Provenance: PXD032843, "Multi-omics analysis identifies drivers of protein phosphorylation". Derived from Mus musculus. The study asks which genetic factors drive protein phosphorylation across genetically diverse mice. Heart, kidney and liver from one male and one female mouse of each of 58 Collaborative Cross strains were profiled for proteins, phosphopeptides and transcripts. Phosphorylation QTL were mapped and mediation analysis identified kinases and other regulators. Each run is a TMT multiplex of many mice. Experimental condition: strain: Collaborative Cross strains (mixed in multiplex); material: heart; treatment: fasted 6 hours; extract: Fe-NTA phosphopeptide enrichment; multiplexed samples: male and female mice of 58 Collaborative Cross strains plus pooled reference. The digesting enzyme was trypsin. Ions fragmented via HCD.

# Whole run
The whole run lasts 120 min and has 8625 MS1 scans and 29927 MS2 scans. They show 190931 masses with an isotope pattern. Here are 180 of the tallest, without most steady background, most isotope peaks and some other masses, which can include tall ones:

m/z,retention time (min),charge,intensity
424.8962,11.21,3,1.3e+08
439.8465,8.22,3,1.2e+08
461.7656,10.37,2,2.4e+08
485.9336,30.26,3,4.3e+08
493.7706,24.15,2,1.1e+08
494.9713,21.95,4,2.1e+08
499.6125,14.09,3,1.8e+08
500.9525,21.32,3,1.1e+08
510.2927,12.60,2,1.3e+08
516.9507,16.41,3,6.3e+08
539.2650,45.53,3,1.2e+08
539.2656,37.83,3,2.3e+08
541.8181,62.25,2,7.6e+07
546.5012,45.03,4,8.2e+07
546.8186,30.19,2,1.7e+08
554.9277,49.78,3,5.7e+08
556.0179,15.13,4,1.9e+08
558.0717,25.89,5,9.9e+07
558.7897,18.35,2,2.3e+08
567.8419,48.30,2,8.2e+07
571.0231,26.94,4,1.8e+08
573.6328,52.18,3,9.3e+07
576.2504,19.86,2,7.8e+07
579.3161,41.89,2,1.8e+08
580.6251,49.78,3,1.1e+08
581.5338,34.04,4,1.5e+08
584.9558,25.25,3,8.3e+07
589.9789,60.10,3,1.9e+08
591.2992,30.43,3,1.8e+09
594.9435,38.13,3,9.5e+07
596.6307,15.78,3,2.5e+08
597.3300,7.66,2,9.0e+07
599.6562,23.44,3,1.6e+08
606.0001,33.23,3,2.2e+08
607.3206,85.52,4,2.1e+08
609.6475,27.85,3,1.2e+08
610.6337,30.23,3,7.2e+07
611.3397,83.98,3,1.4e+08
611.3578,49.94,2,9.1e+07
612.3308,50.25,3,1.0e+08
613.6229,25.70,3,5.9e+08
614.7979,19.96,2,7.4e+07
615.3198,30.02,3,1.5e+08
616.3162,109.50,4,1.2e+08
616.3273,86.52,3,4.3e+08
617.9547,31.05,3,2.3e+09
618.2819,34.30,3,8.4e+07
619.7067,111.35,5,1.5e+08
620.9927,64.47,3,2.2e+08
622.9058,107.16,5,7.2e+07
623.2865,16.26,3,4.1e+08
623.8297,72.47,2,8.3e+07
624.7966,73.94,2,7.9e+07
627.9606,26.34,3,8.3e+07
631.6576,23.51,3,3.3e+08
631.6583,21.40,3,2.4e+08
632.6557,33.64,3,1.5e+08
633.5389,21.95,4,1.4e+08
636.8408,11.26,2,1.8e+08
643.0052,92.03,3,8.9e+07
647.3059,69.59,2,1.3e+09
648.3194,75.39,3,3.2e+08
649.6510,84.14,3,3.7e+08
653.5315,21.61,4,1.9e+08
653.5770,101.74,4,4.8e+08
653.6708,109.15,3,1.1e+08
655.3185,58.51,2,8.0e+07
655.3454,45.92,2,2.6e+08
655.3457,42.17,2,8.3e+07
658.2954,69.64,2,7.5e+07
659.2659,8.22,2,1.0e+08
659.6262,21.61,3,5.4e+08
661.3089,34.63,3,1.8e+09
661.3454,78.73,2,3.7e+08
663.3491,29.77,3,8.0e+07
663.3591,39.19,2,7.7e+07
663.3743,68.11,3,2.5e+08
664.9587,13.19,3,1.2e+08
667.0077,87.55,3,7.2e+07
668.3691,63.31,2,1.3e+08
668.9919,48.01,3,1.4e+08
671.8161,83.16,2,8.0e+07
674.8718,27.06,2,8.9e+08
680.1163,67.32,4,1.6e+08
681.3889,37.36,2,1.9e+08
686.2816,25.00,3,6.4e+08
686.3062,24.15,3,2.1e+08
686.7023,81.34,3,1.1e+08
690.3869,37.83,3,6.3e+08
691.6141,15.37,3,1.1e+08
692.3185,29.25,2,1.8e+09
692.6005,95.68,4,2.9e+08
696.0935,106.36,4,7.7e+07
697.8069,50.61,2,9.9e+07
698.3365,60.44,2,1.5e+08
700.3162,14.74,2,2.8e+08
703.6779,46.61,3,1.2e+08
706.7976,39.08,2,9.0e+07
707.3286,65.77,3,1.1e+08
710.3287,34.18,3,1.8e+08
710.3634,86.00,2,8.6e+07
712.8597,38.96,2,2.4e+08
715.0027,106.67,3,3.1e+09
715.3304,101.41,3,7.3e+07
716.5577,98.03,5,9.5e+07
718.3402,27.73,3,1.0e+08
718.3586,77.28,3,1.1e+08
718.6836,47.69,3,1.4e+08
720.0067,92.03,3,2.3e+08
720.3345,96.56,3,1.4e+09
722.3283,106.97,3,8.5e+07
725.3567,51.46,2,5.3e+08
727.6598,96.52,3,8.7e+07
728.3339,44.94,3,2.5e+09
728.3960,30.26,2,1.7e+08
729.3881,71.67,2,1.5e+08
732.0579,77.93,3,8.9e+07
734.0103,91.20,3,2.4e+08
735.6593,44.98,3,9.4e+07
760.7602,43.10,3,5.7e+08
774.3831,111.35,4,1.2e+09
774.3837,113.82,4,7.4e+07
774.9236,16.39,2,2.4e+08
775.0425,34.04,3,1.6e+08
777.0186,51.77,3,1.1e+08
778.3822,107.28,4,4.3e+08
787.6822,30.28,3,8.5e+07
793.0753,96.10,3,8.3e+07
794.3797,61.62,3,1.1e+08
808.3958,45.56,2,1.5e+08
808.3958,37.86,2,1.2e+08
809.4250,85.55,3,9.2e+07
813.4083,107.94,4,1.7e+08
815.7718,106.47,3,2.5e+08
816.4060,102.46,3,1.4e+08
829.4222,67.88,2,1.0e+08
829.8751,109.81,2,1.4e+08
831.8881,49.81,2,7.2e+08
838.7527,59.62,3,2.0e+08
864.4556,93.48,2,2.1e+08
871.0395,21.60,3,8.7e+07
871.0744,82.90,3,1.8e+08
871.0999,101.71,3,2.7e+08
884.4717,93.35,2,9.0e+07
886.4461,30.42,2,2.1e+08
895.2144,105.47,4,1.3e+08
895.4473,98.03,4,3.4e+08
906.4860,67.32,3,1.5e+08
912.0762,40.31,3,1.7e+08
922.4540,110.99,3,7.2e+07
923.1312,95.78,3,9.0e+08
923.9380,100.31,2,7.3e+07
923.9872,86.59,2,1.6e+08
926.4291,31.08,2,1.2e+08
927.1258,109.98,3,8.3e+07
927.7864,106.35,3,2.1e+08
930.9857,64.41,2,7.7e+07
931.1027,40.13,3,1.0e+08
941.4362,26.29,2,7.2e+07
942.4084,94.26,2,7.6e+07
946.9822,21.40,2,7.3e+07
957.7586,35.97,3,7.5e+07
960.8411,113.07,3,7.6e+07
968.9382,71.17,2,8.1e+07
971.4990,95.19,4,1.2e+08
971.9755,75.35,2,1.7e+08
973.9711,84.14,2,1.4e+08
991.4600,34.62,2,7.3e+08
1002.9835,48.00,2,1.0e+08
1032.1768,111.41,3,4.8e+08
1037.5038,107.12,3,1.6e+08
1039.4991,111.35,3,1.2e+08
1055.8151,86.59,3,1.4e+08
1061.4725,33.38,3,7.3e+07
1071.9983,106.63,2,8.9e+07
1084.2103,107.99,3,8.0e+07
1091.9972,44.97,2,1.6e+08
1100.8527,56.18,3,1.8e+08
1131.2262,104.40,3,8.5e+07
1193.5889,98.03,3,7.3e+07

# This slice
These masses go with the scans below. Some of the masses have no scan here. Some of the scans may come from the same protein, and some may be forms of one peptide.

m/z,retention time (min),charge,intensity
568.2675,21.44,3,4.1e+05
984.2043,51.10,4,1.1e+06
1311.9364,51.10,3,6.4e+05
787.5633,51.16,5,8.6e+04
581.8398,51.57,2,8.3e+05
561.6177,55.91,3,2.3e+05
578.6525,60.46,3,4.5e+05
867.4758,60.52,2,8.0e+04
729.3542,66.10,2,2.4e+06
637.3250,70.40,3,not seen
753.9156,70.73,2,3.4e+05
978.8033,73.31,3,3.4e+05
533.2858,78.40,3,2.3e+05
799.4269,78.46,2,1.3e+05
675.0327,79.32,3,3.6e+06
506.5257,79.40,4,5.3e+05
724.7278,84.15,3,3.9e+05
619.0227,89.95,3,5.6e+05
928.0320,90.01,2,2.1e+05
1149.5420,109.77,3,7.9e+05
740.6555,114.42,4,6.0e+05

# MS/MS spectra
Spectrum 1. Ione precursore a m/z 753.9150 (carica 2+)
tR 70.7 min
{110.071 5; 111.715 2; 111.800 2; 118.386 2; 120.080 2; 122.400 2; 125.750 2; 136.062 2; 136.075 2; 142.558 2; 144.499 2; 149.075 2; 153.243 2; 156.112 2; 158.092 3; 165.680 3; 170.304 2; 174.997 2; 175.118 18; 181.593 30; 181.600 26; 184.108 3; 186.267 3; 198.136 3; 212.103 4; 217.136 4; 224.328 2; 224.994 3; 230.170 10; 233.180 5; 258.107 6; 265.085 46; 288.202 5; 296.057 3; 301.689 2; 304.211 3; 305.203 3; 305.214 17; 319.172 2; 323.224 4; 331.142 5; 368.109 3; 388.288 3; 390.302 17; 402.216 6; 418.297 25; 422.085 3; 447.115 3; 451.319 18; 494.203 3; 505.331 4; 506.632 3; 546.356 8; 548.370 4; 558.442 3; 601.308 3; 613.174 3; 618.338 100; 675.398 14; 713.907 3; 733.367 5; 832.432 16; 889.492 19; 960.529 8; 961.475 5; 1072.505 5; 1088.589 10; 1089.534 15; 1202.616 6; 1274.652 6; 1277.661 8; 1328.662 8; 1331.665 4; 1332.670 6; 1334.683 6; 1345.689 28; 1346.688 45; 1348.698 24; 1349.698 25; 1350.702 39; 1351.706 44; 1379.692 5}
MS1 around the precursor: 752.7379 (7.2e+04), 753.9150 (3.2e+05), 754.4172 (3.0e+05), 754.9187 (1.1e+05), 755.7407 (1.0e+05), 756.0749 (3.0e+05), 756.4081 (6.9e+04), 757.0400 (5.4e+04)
First choice: [TMTpro]-IQEVDAQMLR
Assignment confidence: 0.99
Could also be: none found
From: Cytochrome b-c1 complex subunit 1, mitochondrial (Uqcrc1, Q9CZ13)
Assigned peaks: 158.09 is y1-NH3, 175.12 is y1, 288.20 is y2, 305.21 is intact tag, 331.14 is int AQM, 390.30 is a1, 402.22 is y3-NH3, 418.30 is b1, 546.36 is b2, 601.31 is y5-NH3, 618.34 is y5, 675.40 is b3, 733.37 is y6, 832.43 is y7, 889.49 is b5, 960.53 is b6, 961.48 is y8, 1072.51 is y9-NH3, 1088.59 is b7, 1089.53 is y9

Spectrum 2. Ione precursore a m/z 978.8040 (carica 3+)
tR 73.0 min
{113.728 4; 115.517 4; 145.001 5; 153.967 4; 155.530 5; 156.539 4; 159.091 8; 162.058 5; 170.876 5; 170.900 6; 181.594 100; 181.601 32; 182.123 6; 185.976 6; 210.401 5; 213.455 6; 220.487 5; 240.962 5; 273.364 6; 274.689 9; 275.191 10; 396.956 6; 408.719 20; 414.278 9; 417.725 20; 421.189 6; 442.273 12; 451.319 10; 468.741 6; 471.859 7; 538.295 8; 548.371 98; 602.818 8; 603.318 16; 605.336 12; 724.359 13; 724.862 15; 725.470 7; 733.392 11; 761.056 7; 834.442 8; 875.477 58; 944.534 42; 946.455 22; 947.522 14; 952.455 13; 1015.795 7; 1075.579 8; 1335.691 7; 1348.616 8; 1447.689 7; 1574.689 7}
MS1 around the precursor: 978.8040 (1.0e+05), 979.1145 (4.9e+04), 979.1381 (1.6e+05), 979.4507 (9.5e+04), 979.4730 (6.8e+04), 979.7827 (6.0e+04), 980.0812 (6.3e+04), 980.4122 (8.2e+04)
First choice: [TMTpro]-HYQTIQEAGDWC[Carbamidomethyl]VPS[Phospho]TEPK[TMTpro]
Assignment confidence: 0.80
Could also be: [TMTpro]-HYQTIQEAGDWC[Carbamidomethyl]VPST[Phospho]EPK[TMTpro] (prob. 0.20)
The peaks do not settle the modification site.
From: [Pyruvate dehydrogenase (acetyl-transferring)] kinase isozyme 2, mitochondrial (Pdk2, Q9JK42)
Assigned peaks under the best match: 159.09 is W immonium, 274.69 is y2++, 408.72 is b4-H2O++, 414.28 is a1, 417.73 is b4++, 442.27 is b1, 451.32 is y1, 538.30 is b6++, 548.37 is y2, 602.82 is b7++, 605.34 is b2, 724.36 is b10++, 724.86 is b10++ isotope, 733.39 is b3, 834.44 is b4, 944.53 is y6-H3PO4, 947.52 is b5, 1075.58 is b6

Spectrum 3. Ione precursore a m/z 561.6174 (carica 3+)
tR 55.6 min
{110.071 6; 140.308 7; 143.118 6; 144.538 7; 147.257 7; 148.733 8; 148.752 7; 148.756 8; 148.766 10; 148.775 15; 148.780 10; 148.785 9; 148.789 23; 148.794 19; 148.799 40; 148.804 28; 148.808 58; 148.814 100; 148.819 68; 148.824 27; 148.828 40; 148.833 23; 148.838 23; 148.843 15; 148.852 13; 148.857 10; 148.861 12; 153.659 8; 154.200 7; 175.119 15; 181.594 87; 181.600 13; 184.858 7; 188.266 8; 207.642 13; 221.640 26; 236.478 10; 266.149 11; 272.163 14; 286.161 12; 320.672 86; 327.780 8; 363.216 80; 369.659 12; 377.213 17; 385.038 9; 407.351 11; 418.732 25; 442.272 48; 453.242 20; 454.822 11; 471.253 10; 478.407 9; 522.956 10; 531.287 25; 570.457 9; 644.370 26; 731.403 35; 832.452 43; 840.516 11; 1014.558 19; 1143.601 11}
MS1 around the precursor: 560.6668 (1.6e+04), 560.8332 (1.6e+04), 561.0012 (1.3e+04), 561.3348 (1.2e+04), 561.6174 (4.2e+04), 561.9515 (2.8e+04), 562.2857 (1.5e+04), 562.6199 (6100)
First choice: [TMTpro]-HES[Phospho]LTSLNLER
Assignment confidence: 0.99
Could also be: none found
From: Protein FAM162A (Fam162a, Q9D6U8)
Assigned peaks: 110.07 is H immonium, 175.12 is y1, 221.64 is b1++, 266.15 is y4++, 286.16 is b2++, 320.67 is b3-H3PO4++, 369.66 is b3++, 377.21 is b4-H3PO4++, 442.27 is b1, 471.25 is b6-H3PO4++, 531.29 is y4, 644.37 is y5, 731.40 is y6, 832.45 is y7, 1014.56 is y9-H3PO4, 1143.60 is y10-H3PO4

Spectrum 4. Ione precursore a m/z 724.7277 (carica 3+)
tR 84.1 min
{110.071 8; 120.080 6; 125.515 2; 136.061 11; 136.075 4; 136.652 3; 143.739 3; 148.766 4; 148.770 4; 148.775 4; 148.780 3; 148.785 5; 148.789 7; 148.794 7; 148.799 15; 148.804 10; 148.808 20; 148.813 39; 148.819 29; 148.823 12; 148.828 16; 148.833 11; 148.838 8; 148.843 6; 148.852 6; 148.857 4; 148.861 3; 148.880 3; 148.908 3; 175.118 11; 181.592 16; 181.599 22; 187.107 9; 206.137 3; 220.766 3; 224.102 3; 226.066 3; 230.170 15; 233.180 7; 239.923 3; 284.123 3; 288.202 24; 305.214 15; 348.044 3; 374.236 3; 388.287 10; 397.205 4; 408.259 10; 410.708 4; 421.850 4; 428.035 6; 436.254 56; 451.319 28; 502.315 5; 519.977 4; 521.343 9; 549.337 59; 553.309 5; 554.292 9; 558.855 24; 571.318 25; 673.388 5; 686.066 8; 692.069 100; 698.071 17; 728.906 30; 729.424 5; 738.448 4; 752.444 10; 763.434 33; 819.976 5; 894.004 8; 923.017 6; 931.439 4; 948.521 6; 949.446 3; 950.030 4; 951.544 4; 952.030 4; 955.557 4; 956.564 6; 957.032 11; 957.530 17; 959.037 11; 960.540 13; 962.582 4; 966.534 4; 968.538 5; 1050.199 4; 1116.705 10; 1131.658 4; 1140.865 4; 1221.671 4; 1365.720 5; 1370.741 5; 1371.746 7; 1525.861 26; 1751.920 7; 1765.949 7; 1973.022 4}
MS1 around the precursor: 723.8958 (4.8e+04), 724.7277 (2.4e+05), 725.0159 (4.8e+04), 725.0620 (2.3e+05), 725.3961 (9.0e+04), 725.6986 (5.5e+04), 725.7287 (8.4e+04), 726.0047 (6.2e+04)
First choice: [TMTpro]-MIPT[Phospho]NDLK[TMTpro]PGELR
Assignment confidence: 0.99
Could also be: none found
From: Cytochrome c oxidase subunit 2 (Mtco2, P00405)
Assigned peaks: 175.12 is y1, 284.12 is int PGE, 288.20 is y2, 305.21 is intact tag, 397.21 is int PGEL, 408.26 is a1, 436.25 is b1, 502.32 is y6++, 521.34 is a2, 549.34 is b2, 553.31 is y5-H2O, 554.29 is y5-NH3, 558.86 is y7++, 571.32 is y5, 673.39 is y9++, 692.07 is p-H3PO4+++, 729.42 is b4-H3PO4, 752.44 is b8-H3PO4++, 763.43 is y11-H3PO4++, 819.98 is y12-H3PO4++, 894.00 is b11-H3PO4++, 1116.71 is y7, 1525.86 is y11-H3PO4

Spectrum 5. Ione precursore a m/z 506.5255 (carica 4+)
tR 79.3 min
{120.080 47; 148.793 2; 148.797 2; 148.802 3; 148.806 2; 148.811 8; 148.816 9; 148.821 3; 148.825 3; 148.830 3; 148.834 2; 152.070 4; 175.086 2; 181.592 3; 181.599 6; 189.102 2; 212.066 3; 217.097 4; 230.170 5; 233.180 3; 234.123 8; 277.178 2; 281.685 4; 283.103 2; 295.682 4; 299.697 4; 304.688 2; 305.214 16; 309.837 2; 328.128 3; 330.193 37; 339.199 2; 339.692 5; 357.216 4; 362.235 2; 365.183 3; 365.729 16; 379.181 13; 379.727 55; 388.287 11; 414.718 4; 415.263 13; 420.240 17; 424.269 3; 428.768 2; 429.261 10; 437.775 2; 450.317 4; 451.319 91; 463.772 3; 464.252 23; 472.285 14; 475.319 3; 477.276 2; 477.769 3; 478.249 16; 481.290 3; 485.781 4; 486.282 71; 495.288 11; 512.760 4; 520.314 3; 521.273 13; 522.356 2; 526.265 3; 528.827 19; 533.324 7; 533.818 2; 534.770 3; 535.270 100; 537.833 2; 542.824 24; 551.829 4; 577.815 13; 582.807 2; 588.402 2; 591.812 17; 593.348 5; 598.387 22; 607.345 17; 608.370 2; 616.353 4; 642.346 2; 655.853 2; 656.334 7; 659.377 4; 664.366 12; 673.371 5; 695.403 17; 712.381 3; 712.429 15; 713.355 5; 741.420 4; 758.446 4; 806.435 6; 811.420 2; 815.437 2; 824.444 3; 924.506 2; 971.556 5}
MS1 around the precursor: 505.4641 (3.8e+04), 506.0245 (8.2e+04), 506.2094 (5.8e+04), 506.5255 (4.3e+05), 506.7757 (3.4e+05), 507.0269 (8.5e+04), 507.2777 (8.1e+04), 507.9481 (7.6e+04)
First choice: [TMTpro]-RES[Phospho]VVNLENFK[TMTpro]
Assignment confidence: 0.99
Could also be: none found
From: Death-associated protein kinase 2 (Dapk2, Q8VDF3)
Assigned peaks: 120.08 is F immonium, 295.68 is b2++, 299.70 is y2++, 305.21 is intact tag, 330.19 is b3-H3PO4++, 379.18 is b3++, 379.73 is b4-H3PO4++, 429.26 is b5-H3PO4++, 451.32 is y1, 478.25 is b5++, 486.28 is b6-H3PO4++, 526.27 is b6-H2O++, 535.27 is b6++, 542.82 is b7-H3PO4++, 582.81 is b7-H2O++, 591.81 is b7++, 598.39 is y2, 607.35 is b8-H3PO4++, 656.33 is b8++, 659.38 is b3-H3PO4, 664.37 is b9-H3PO4++, 695.40 is y3-NH3, 712.43 is y3, 713.36 is b9++, 758.45 is b4-H3PO4, 824.44 is y4-NH3, 971.56 is b6-H3PO4

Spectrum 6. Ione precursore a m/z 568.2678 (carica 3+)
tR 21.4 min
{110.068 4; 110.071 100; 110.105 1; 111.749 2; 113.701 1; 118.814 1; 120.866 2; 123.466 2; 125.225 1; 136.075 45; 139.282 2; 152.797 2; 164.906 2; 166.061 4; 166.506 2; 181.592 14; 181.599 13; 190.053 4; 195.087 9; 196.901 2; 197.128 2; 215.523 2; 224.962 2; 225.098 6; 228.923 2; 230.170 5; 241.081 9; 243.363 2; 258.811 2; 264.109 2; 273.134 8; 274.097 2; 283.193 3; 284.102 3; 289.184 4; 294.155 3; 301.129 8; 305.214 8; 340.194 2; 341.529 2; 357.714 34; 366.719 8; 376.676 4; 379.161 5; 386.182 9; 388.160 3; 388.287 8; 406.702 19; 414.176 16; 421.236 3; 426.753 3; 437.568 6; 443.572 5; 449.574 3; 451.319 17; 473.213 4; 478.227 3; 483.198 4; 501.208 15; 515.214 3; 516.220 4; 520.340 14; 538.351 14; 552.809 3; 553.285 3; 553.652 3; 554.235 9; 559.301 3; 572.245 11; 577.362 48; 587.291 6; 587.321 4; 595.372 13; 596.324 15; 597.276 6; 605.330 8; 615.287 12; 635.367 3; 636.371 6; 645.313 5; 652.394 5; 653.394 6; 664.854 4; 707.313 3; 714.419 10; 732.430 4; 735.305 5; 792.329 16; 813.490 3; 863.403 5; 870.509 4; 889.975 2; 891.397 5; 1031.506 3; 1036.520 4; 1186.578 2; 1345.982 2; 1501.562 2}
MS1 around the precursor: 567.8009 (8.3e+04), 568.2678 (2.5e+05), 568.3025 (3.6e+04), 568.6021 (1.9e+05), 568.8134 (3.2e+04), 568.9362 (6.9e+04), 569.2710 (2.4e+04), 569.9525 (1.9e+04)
First choice: [Acetyl]-AYHSAYGVHGS[Phospho]K[TMTpro]
Assignment confidence: 0.99
Could also be: none found
From: Protein YIF1A (Yif1a, Q91XB7)
Assigned peaks: 110.07 is H immonium, 136.08 is Y immonium, 195.09 is int HG, 225.10 is int HS, 273.13 is int YH-CO, 289.18 is y3-H3PO4++, 294.16 is int GVH, 301.13 is int YH, 305.21 is intact tag, 357.71 is y4-H3PO4++, 379.16 is int SAYG, 386.18 is a3, 388.16 is int YHS, 406.70 is y4++, 414.18 is b3, 451.32 is y1, 473.21 is a4, 483.20 is b4-H2O, 501.21 is b4, 520.34 is y2-H3PO4, 552.81 is y8-H3PO4++, 554.24 is b5-H2O, 572.25 is b5, 577.36 is y3-H3PO4, 596.32 is y9-H3PO4++, 645.31 is y9++, 664.85 is y10-H3PO4++, 707.31 is a6, 714.42 is y4-H3PO4, 735.31 is b6, 792.33 is b7, 813.49 is y5-H3PO4, 863.40 is a8, 870.51 is y6-H3PO4, 891.40 is b8

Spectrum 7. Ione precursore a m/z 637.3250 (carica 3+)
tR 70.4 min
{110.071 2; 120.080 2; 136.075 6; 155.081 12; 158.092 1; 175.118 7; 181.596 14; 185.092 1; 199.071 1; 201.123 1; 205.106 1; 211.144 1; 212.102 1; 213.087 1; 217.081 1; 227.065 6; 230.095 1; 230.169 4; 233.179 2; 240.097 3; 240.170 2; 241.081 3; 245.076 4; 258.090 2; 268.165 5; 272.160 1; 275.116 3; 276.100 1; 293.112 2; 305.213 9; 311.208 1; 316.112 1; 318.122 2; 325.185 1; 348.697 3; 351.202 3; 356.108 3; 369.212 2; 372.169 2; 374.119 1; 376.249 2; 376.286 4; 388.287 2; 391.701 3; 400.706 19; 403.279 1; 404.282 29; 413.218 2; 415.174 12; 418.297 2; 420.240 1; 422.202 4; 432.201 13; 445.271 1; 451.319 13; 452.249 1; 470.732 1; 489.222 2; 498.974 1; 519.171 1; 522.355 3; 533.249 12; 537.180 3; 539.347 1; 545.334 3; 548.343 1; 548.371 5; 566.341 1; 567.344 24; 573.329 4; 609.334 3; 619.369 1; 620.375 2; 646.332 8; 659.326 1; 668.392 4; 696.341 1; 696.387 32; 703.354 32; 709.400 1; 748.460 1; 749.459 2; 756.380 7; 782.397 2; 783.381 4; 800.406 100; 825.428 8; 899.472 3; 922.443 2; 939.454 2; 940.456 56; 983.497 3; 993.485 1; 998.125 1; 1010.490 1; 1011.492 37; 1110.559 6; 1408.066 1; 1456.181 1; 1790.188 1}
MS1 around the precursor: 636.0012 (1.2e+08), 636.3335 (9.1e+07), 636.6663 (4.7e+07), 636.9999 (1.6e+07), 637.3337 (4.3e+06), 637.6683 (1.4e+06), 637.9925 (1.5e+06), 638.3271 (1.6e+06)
First choice: [TMTpro]-VYEEDAVPGLTPC[Carbamidomethyl]R
Assignment confidence: 0.99
Could also be: none found
From: Cytochrome b-c1 complex subunit 1, mitochondrial (Uqcrc1, Q9CZ13)
Assigned peaks: 136.08 is Y immonium, 155.08 is int PG, 158.09 is y1-NH3, 175.12 is y1, 217.08 is int ED-CO, 227.07 is int ED-H2O, 230.10 is int PC[Carbamidomethyl]-CO, 245.08 is int ED, 258.09 is int PC[Carbamidomethyl], 268.17 is int AVP, 272.16 is int GLT, 293.11 is int YE, 305.21 is intact tag, 316.11 is int EDA, 318.12 is y2-NH3, 325.19 is int AVPG, 356.11 is int EED-H2O, 369.21 is int PGLT, 374.12 is int EED, 376.29 is a1, 391.70 is y7-H2O++, 400.71 is y7++, 404.28 is b1, 415.17 is y3-NH3, 432.20 is y3, 533.25 is y4, 537.18 is int YEED, 539.35 is a2, 567.34 is b2, 646.33 is y5, 668.39 is a3, 696.39 is b3, 703.35 is y6, 782.40 is y7-H2O, 783.38 is y7-NH3, 800.41 is y7, 825.43 is b4, 899.47 is y8, 922.44 is b5-H2O, 940.46 is b5, 983.50 is a6, 993.49 is b6-H2O, 1011.49 is b6, 1110.56 is b7

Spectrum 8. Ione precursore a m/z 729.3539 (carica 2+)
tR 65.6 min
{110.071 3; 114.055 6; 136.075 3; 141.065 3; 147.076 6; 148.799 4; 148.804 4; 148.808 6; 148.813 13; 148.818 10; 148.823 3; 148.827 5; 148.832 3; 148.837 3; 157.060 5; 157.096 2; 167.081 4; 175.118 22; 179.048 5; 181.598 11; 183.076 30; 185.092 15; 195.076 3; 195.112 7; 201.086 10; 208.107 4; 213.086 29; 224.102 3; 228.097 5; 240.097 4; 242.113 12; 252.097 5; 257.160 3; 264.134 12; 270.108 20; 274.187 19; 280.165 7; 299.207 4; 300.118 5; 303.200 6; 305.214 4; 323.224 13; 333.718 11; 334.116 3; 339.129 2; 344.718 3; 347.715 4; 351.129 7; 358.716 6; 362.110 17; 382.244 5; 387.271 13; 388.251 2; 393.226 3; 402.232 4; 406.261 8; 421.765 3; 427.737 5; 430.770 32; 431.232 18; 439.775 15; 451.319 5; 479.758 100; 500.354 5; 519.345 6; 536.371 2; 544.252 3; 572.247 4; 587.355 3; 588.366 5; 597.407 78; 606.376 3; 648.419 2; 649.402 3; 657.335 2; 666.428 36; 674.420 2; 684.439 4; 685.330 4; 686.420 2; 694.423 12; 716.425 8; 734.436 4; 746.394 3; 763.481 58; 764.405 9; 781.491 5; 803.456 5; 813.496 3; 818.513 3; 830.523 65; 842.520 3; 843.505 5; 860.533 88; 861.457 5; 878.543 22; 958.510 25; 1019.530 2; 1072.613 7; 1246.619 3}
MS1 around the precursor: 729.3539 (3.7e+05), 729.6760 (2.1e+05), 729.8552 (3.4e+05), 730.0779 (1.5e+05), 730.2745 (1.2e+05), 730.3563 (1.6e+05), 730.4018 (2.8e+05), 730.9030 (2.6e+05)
First choice: [Acetyl]-ASSPDPPS[Phospho]PLLVR
Assignment confidence: 0.99
Could also be: none found
From: E3 ubiquitin-protein ligase DTX3L (Dtx3l, Q3UIR3)
Assigned peaks: 114.06 is b1, 157.10 is int SP-CO, 167.08 is int SP-H2O, 175.12 is y1, 183.08 is b2-H2O, 185.09 is int SP, 195.11 is int PP, 201.09 is b2, 213.09 is int PD, 257.16 is y2-NH3, 270.11 is b3-H2O, 274.19 is y2, 300.12 is int SPD, 333.72 is y6-H3PO4++, 362.11 is int PPS[Phospho], 382.24 is y7-H3PO4++, 387.27 is y3, 430.77 is y8-H3PO4++, 431.23 is y7++, 479.76 is y8++, 500.35 is y4, 572.25 is int PPS[Phospho]PL, 597.41 is y5, 666.43 is y6-H3PO4, 685.33 is int PPS[Phospho]PLL, 746.39 is y6-H2O, 763.48 is y7-H3PO4, 764.41 is y6, 860.53 is y8-H3PO4, 861.46 is y7, 958.51 is y8, 1072.61 is y10-H3PO4

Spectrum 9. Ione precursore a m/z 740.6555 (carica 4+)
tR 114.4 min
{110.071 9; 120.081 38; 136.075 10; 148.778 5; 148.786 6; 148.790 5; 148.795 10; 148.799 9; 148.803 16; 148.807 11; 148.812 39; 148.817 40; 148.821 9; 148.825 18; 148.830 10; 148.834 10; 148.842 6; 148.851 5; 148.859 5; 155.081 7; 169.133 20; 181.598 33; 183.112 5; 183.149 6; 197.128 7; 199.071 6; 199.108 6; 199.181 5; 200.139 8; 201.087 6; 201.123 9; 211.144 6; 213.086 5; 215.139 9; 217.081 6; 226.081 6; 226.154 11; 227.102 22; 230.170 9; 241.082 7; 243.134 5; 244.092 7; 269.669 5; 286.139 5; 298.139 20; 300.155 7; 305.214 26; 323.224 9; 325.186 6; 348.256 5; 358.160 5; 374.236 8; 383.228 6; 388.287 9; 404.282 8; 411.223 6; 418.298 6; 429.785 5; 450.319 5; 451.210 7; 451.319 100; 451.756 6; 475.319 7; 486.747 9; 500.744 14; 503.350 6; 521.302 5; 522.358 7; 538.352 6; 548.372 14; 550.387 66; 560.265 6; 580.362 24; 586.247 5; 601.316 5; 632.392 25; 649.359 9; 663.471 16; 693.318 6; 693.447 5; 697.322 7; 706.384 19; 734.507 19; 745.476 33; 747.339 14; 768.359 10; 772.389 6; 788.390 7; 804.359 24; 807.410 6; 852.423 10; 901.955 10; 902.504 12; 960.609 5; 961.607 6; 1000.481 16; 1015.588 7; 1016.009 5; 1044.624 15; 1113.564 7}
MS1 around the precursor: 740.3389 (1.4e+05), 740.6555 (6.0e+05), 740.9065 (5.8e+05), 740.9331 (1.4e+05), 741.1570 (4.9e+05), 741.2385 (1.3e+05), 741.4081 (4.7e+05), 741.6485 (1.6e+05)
First choice: [TMTpro]-VVELLADIVQNSSLEDSQIEK[TMTpro] + a sodium ion in place of a proton (+21.982 Da) (site open)
Assignment confidence: 0.90
Could also be: none found
From: Cytochrome b-c1 complex subunit 1, mitochondrial (Uqcrc1, Q9CZ13)
Assigned peaks: 300.16 is int LAD, 305.21 is intact tag, 404.28 is b1, 451.32 is y1, 503.35 is b2, 580.36 is y2, 632.39 is b3, 693.45 is y3, 745.48 is b4, 788.39 is y11++, 852.42 is y12++, 901.96 is y13++, 1016.01 is y15++, 1044.62 is b7

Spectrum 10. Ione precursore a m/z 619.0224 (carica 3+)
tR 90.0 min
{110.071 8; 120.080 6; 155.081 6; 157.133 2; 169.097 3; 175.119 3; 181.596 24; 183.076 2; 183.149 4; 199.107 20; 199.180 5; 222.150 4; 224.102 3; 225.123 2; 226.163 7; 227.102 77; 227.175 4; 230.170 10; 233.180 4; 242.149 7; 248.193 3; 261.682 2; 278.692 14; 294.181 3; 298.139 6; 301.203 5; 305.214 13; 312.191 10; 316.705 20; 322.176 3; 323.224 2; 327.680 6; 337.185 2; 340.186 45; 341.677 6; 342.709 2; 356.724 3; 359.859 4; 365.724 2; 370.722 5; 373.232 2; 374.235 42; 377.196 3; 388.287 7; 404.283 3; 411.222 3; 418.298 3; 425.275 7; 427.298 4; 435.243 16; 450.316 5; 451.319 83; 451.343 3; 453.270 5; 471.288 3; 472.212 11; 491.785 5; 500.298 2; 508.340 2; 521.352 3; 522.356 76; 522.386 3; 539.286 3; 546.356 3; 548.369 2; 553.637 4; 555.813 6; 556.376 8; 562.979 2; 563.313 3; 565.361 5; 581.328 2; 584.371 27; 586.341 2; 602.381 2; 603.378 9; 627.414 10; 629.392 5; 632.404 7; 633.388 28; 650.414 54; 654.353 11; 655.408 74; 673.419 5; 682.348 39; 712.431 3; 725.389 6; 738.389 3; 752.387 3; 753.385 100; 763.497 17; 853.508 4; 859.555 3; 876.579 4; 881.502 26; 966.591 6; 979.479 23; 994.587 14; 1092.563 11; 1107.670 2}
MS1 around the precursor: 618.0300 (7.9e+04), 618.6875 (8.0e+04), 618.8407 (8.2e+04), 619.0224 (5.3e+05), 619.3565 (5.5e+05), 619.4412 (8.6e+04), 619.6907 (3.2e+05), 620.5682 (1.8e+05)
First choice: [TMTpro]-S[Phospho]PLAPELIQAK[TMTpro]
Assignment confidence: 0.99
Could also be: none found
From: PHD finger protein 20-like protein 1 (Phf20l1, Q8CCJ9)
Assigned peaks: 169.10 is int AP, 199.11 is int PE-CO, 199.18 is int LI-CO, 226.16 is y1++, 227.10 is int PE, 227.18 is int LI, 242.15 is int IQ, 261.68 is y2++, 298.14 is int APE, 305.21 is intact tag, 322.18 is int PEL-H2O, 340.19 is int PEL, 411.22 is int LAPE, 451.32 is y1, 453.27 is int PELI, 471.29 is b2-H3PO4, 472.21 is b1, 522.36 is y2, 581.33 is int PELIQ, 584.37 is b3-H3PO4, 632.40 is y3-H2O, 633.39 is y3-NH3, 650.41 is y3, 654.35 is a3, 655.41 is b4-H3PO4, 682.35 is b3, 725.39 is a4, 753.39 is b4, 763.50 is y4, 859.56 is y5-NH3, 876.58 is y5, 881.50 is b6-H3PO4, 979.48 is b6, 994.59 is b7-H3PO4, 1092.56 is b7, 1107.67 is b8-H3PO4

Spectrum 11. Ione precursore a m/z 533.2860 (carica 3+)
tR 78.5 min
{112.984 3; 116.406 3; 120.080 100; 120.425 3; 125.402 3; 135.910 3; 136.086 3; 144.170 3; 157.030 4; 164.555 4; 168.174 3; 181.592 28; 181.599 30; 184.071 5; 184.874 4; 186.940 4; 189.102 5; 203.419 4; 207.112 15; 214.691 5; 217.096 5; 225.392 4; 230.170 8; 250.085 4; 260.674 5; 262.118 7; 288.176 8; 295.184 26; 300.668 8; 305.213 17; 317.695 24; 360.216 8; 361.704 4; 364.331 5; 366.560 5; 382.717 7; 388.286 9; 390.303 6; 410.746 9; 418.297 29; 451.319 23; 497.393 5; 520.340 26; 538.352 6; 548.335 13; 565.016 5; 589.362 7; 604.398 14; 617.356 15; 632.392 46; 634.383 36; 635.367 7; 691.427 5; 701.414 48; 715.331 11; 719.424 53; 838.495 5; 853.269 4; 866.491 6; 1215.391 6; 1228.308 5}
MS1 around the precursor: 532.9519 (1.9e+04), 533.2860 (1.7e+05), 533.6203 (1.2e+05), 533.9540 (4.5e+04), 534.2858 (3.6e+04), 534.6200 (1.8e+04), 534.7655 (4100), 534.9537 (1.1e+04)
First choice: [TMTpro]-IDVSFNS[Phospho]K[TMTpro]
Assignment confidence: 0.95
Could also be: none found
From: Nidogen-2 (Nid2, O88322)
Assigned peaks: 120.08 is F immonium, 260.67 is y2-H3PO4++, 262.12 is int FN, 305.21 is intact tag, 317.70 is y3-H3PO4++, 390.30 is a1, 418.30 is b1, 451.32 is y1, 520.34 is y2-H3PO4, 604.40 is a3, 632.39 is b3, 634.38 is y3-H3PO4, 691.43 is a4, 701.41 is b4-H2O, 715.33 is y3-NH3, 719.42 is b4, 838.50 is a5, 866.49 is b5

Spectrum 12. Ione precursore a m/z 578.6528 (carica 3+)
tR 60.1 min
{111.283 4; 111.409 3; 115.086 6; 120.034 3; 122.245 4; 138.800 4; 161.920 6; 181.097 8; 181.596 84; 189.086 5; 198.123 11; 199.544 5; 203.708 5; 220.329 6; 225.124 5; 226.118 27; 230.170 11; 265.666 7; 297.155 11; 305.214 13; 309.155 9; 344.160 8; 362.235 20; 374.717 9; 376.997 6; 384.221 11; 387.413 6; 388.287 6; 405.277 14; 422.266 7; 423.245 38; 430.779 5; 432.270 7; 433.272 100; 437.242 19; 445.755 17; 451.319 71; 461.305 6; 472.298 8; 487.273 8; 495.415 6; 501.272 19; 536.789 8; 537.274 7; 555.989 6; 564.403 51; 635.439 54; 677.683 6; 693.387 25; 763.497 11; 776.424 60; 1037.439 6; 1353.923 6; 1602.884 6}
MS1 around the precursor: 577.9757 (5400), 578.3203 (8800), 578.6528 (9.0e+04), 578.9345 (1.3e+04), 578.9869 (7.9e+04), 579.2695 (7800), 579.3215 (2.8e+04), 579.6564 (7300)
First choice: [TMTpro]-GAPYT[Phospho]PQALK[TMTpro]
Assignment confidence: 0.99
Could also be: none found
From: Pleckstrin homology domain-containing family O member 1 (Plekho1, Q9JIY0)
Assigned peaks: 198.12 is int PQ-CO, 226.12 is int PQ, 297.16 is int PQA, 305.21 is intact tag, 362.24 is b1, 405.28 is a2, 422.27 is y5-NH3++, 430.78 is y5++, 433.27 is b2, 451.32 is y1, 472.30 is y6-H3PO4++, 564.40 is y2, 635.44 is y3, 693.39 is b4, 763.50 is y4, 776.42 is b5-H3PO4

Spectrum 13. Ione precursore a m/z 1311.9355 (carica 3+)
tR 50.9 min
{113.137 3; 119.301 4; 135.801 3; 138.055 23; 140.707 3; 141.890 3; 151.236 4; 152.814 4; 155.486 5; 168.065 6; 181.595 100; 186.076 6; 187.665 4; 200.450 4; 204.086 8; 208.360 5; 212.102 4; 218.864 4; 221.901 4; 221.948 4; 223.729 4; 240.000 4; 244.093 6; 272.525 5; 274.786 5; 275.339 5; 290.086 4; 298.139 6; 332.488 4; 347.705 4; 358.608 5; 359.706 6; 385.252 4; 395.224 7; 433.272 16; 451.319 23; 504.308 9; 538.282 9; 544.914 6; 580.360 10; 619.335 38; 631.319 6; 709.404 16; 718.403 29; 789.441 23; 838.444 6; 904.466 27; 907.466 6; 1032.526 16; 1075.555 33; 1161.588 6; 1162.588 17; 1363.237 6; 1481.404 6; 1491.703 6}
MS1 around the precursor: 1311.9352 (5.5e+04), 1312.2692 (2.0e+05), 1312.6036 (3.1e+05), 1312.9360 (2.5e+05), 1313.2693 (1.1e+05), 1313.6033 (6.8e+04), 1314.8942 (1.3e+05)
First choice: [TMTpro]-QADVADQQTTELPAENGETENQSPAS[Phospho]EEEK[TMTpro]
Assignment confidence: 0.99
Could also be: none found
From: Non-histone chromosomal protein HMG-14 (Hmgn1, P18608)
Assigned peaks: 244.09 is int DQ, 298.14 is int PAE, 433.27 is b1, 451.32 is y1, 504.31 is b2, 538.28 is y7-H3PO4++, 580.36 is y2, 619.34 is b3, 709.40 is y3, 718.40 is b4, 789.44 is b5, 838.44 is y4, 904.47 is b6, 907.47 is y5-H3PO4, 1032.53 is b7, 1075.56 is y7-H3PO4, 1162.59 is y8-H3PO4

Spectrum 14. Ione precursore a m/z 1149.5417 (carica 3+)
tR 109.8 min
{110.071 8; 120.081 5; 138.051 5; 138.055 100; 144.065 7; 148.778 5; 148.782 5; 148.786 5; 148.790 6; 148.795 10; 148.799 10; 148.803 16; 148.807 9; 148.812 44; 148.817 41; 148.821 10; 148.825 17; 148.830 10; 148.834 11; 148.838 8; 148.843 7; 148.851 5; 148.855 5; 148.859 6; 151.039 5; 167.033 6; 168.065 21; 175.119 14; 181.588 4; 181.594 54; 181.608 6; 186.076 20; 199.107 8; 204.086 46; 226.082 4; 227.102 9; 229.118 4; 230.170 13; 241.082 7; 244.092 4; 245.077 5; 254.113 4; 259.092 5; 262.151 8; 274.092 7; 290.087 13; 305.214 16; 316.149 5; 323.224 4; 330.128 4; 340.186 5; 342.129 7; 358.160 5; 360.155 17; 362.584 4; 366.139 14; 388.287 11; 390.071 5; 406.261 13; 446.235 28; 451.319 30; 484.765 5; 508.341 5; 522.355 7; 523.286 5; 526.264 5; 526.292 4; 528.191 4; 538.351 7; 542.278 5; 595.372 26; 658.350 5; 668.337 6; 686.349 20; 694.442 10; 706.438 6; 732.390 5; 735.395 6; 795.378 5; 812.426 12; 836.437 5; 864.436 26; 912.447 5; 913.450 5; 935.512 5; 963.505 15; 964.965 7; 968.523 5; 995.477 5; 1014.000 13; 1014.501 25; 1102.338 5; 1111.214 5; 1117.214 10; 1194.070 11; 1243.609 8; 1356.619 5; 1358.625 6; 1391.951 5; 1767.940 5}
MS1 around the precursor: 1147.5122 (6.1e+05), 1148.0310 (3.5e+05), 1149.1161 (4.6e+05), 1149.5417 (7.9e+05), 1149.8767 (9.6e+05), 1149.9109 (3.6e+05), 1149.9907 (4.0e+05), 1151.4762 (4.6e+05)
First choice: [TMTpro]-TSNQEVPFDVPELWFGDDRPSLS[Phospho]PSSR
Assignment confidence: 0.75
Could also be: [TMTpro]-TSNQEVPFDVPELWFGDDRPS[Phospho]LSPSSR (prob. 0.15)
The peaks do not settle the modification site.
From: Leucine-rich PPR motif-containing protein, mitochondrial (Lrpprc, Q6PB66)
Assigned peaks under the best match: 120.08 is F immonium, 175.12 is y1, 262.15 is y2, 305.21 is intact tag, 406.26 is b1, 446.24 is y4, 484.77 is y9-H3PO4++, 542.28 is y10-H3PO4++, 735.40 is b4, 812.43 is y8-H3PO4, 836.44 is a5, 864.44 is b5, 935.51 is a6, 963.51 is b6, 968.52 is y9-H3PO4, 1014.00 is y18-H3PO4++, 1014.50 is y18-H3PO4++ isotope, 1356.62 is y23++

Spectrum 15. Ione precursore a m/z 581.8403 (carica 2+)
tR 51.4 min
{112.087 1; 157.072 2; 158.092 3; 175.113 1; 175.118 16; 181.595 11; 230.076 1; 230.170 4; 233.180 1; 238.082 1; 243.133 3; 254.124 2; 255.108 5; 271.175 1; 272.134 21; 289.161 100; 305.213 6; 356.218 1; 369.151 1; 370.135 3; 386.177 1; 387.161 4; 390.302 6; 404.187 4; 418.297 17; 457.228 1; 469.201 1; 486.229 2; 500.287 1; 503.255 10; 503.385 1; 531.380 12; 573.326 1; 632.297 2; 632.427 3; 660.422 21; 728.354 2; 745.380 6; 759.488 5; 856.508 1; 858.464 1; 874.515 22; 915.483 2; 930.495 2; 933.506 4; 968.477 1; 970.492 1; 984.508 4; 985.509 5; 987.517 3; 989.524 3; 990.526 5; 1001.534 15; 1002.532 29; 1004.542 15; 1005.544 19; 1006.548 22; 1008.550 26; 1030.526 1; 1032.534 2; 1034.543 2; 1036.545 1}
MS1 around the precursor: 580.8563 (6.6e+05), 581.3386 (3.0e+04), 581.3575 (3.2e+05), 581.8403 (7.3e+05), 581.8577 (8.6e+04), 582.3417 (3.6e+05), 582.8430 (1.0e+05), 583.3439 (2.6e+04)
First choice: [TMTpro]-LLEVDNR
Assignment confidence: 0.99
Could also be: none found
From: Cytochrome c oxidase subunit 2 (Mtco2, P00405)
Assigned peaks: 112.09 is R-NH3 immonium, 158.09 is y1-NH3, 175.12 is y1, 230.08 is int DN, 243.13 is int LE, 272.13 is y2-NH3, 289.16 is y2, 305.21 is intact tag, 386.18 is y3-H2O, 387.16 is y3-NH3, 390.30 is a1, 404.19 is y3, 418.30 is b1, 457.23 is int LEVD, 486.23 is y4-NH3, 503.26 is y4, 503.39 is a2, 531.38 is b2, 573.33 is p-NH3++, 632.30 is y5, 632.43 is a3, 660.42 is b3, 728.35 is y6-NH3, 745.38 is y6, 759.49 is b4, 856.51 is b5-H2O, 874.52 is b5

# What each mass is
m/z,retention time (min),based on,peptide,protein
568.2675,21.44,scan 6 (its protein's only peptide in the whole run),[Acetyl]-AYHSAYGVHGS[Phospho]K[TMTpro],Yif1a (rests on one peptide)
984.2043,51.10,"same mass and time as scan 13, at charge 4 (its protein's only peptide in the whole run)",[TMTpro]-QADVADQQTTELPAENGETENQSPAS[Phospho]EEEK[TMTpro],Hmgn1 (rests on one peptide)
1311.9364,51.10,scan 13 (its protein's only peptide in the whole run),[TMTpro]-QADVADQQTTELPAENGETENQSPAS[Phospho]EEEK[TMTpro],Hmgn1 (rests on one peptide)
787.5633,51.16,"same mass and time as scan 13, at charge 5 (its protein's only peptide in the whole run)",[TMTpro]-QADVADQQTTELPAENGETENQSPAS[Phospho]EEEK[TMTpro],Hmgn1 (rests on one peptide)
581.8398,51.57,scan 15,[TMTpro]-LLEVDNR,Mtco2
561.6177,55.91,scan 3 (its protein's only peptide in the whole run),[TMTpro]-HES[Phospho]LTSLNLER,Fam162a (rests on one peptide)
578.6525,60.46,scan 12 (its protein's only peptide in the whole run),[TMTpro]-GAPYT[Phospho]PQALK[TMTpro],Plekho1 (rests on one peptide)
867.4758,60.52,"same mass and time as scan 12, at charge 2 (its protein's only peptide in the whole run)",[TMTpro]-GAPYT[Phospho]PQALK[TMTpro],Plekho1 (rests on one peptide)
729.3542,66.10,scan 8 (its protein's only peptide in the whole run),[Acetyl]-ASSPDPPS[Phospho]PLLVR,Dtx3l (rests on one peptide)
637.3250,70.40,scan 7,[TMTpro]-VYEEDAVPGLTPC[Carbamidomethyl]R,Uqcrc1
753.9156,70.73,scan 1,[TMTpro]-IQEVDAQMLR,Uqcrc1
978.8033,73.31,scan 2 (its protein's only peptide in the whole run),[TMTpro]-HYQTIQEAGDWC[Carbamidomethyl]VPS[Phospho]TEPK[TMTpro] (site uncertain),Pdk2 (rests on one peptide)
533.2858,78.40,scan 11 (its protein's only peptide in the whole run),[TMTpro]-IDVSFNS[Phospho]K[TMTpro],Nid2 (rests on one peptide)
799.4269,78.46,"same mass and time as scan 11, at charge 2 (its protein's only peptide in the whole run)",[TMTpro]-IDVSFNS[Phospho]K[TMTpro],Nid2 (rests on one peptide)
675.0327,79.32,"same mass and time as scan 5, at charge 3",[TMTpro]-RES[Phospho]VVNLENFK[TMTpro],Dapk2
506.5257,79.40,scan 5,[TMTpro]-RES[Phospho]VVNLENFK[TMTpro],Dapk2
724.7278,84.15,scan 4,[TMTpro]-MIPT[Phospho]NDLK[TMTpro]PGELR,Mtco2
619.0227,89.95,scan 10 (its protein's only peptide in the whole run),[TMTpro]-S[Phospho]PLAPELIQAK[TMTpro],Phf20l1 (rests on one peptide)
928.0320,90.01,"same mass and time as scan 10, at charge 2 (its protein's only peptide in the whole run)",[TMTpro]-S[Phospho]PLAPELIQAK[TMTpro],Phf20l1 (rests on one peptide)
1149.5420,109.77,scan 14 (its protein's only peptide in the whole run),[TMTpro]-TSNQEVPFDVPELWFGDDRPSLS[Phospho]PSSR (site uncertain),Lrpprc (rests on one peptide)
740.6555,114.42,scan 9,[TMTpro]-VVELLADIVQNSSLEDSQIEK[TMTpro] + a sodium ion in place of a proton (+21.982 Da) (site open),Uqcrc1

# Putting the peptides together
- Scans 1, 7 and 9: 3 peptides of Cytochrome b-c1 complex subunit 1, mitochondrial (Uqcrc1, Q9CZ13). These scans cover residues 143-163, 256-269 and 433-442 of its 480 residues.
- Scans 4 and 15: 2 peptides of Cytochrome c oxidase subunit 2 (Mtco2, P00405). These scans cover residues 122-141 of its 227 residues.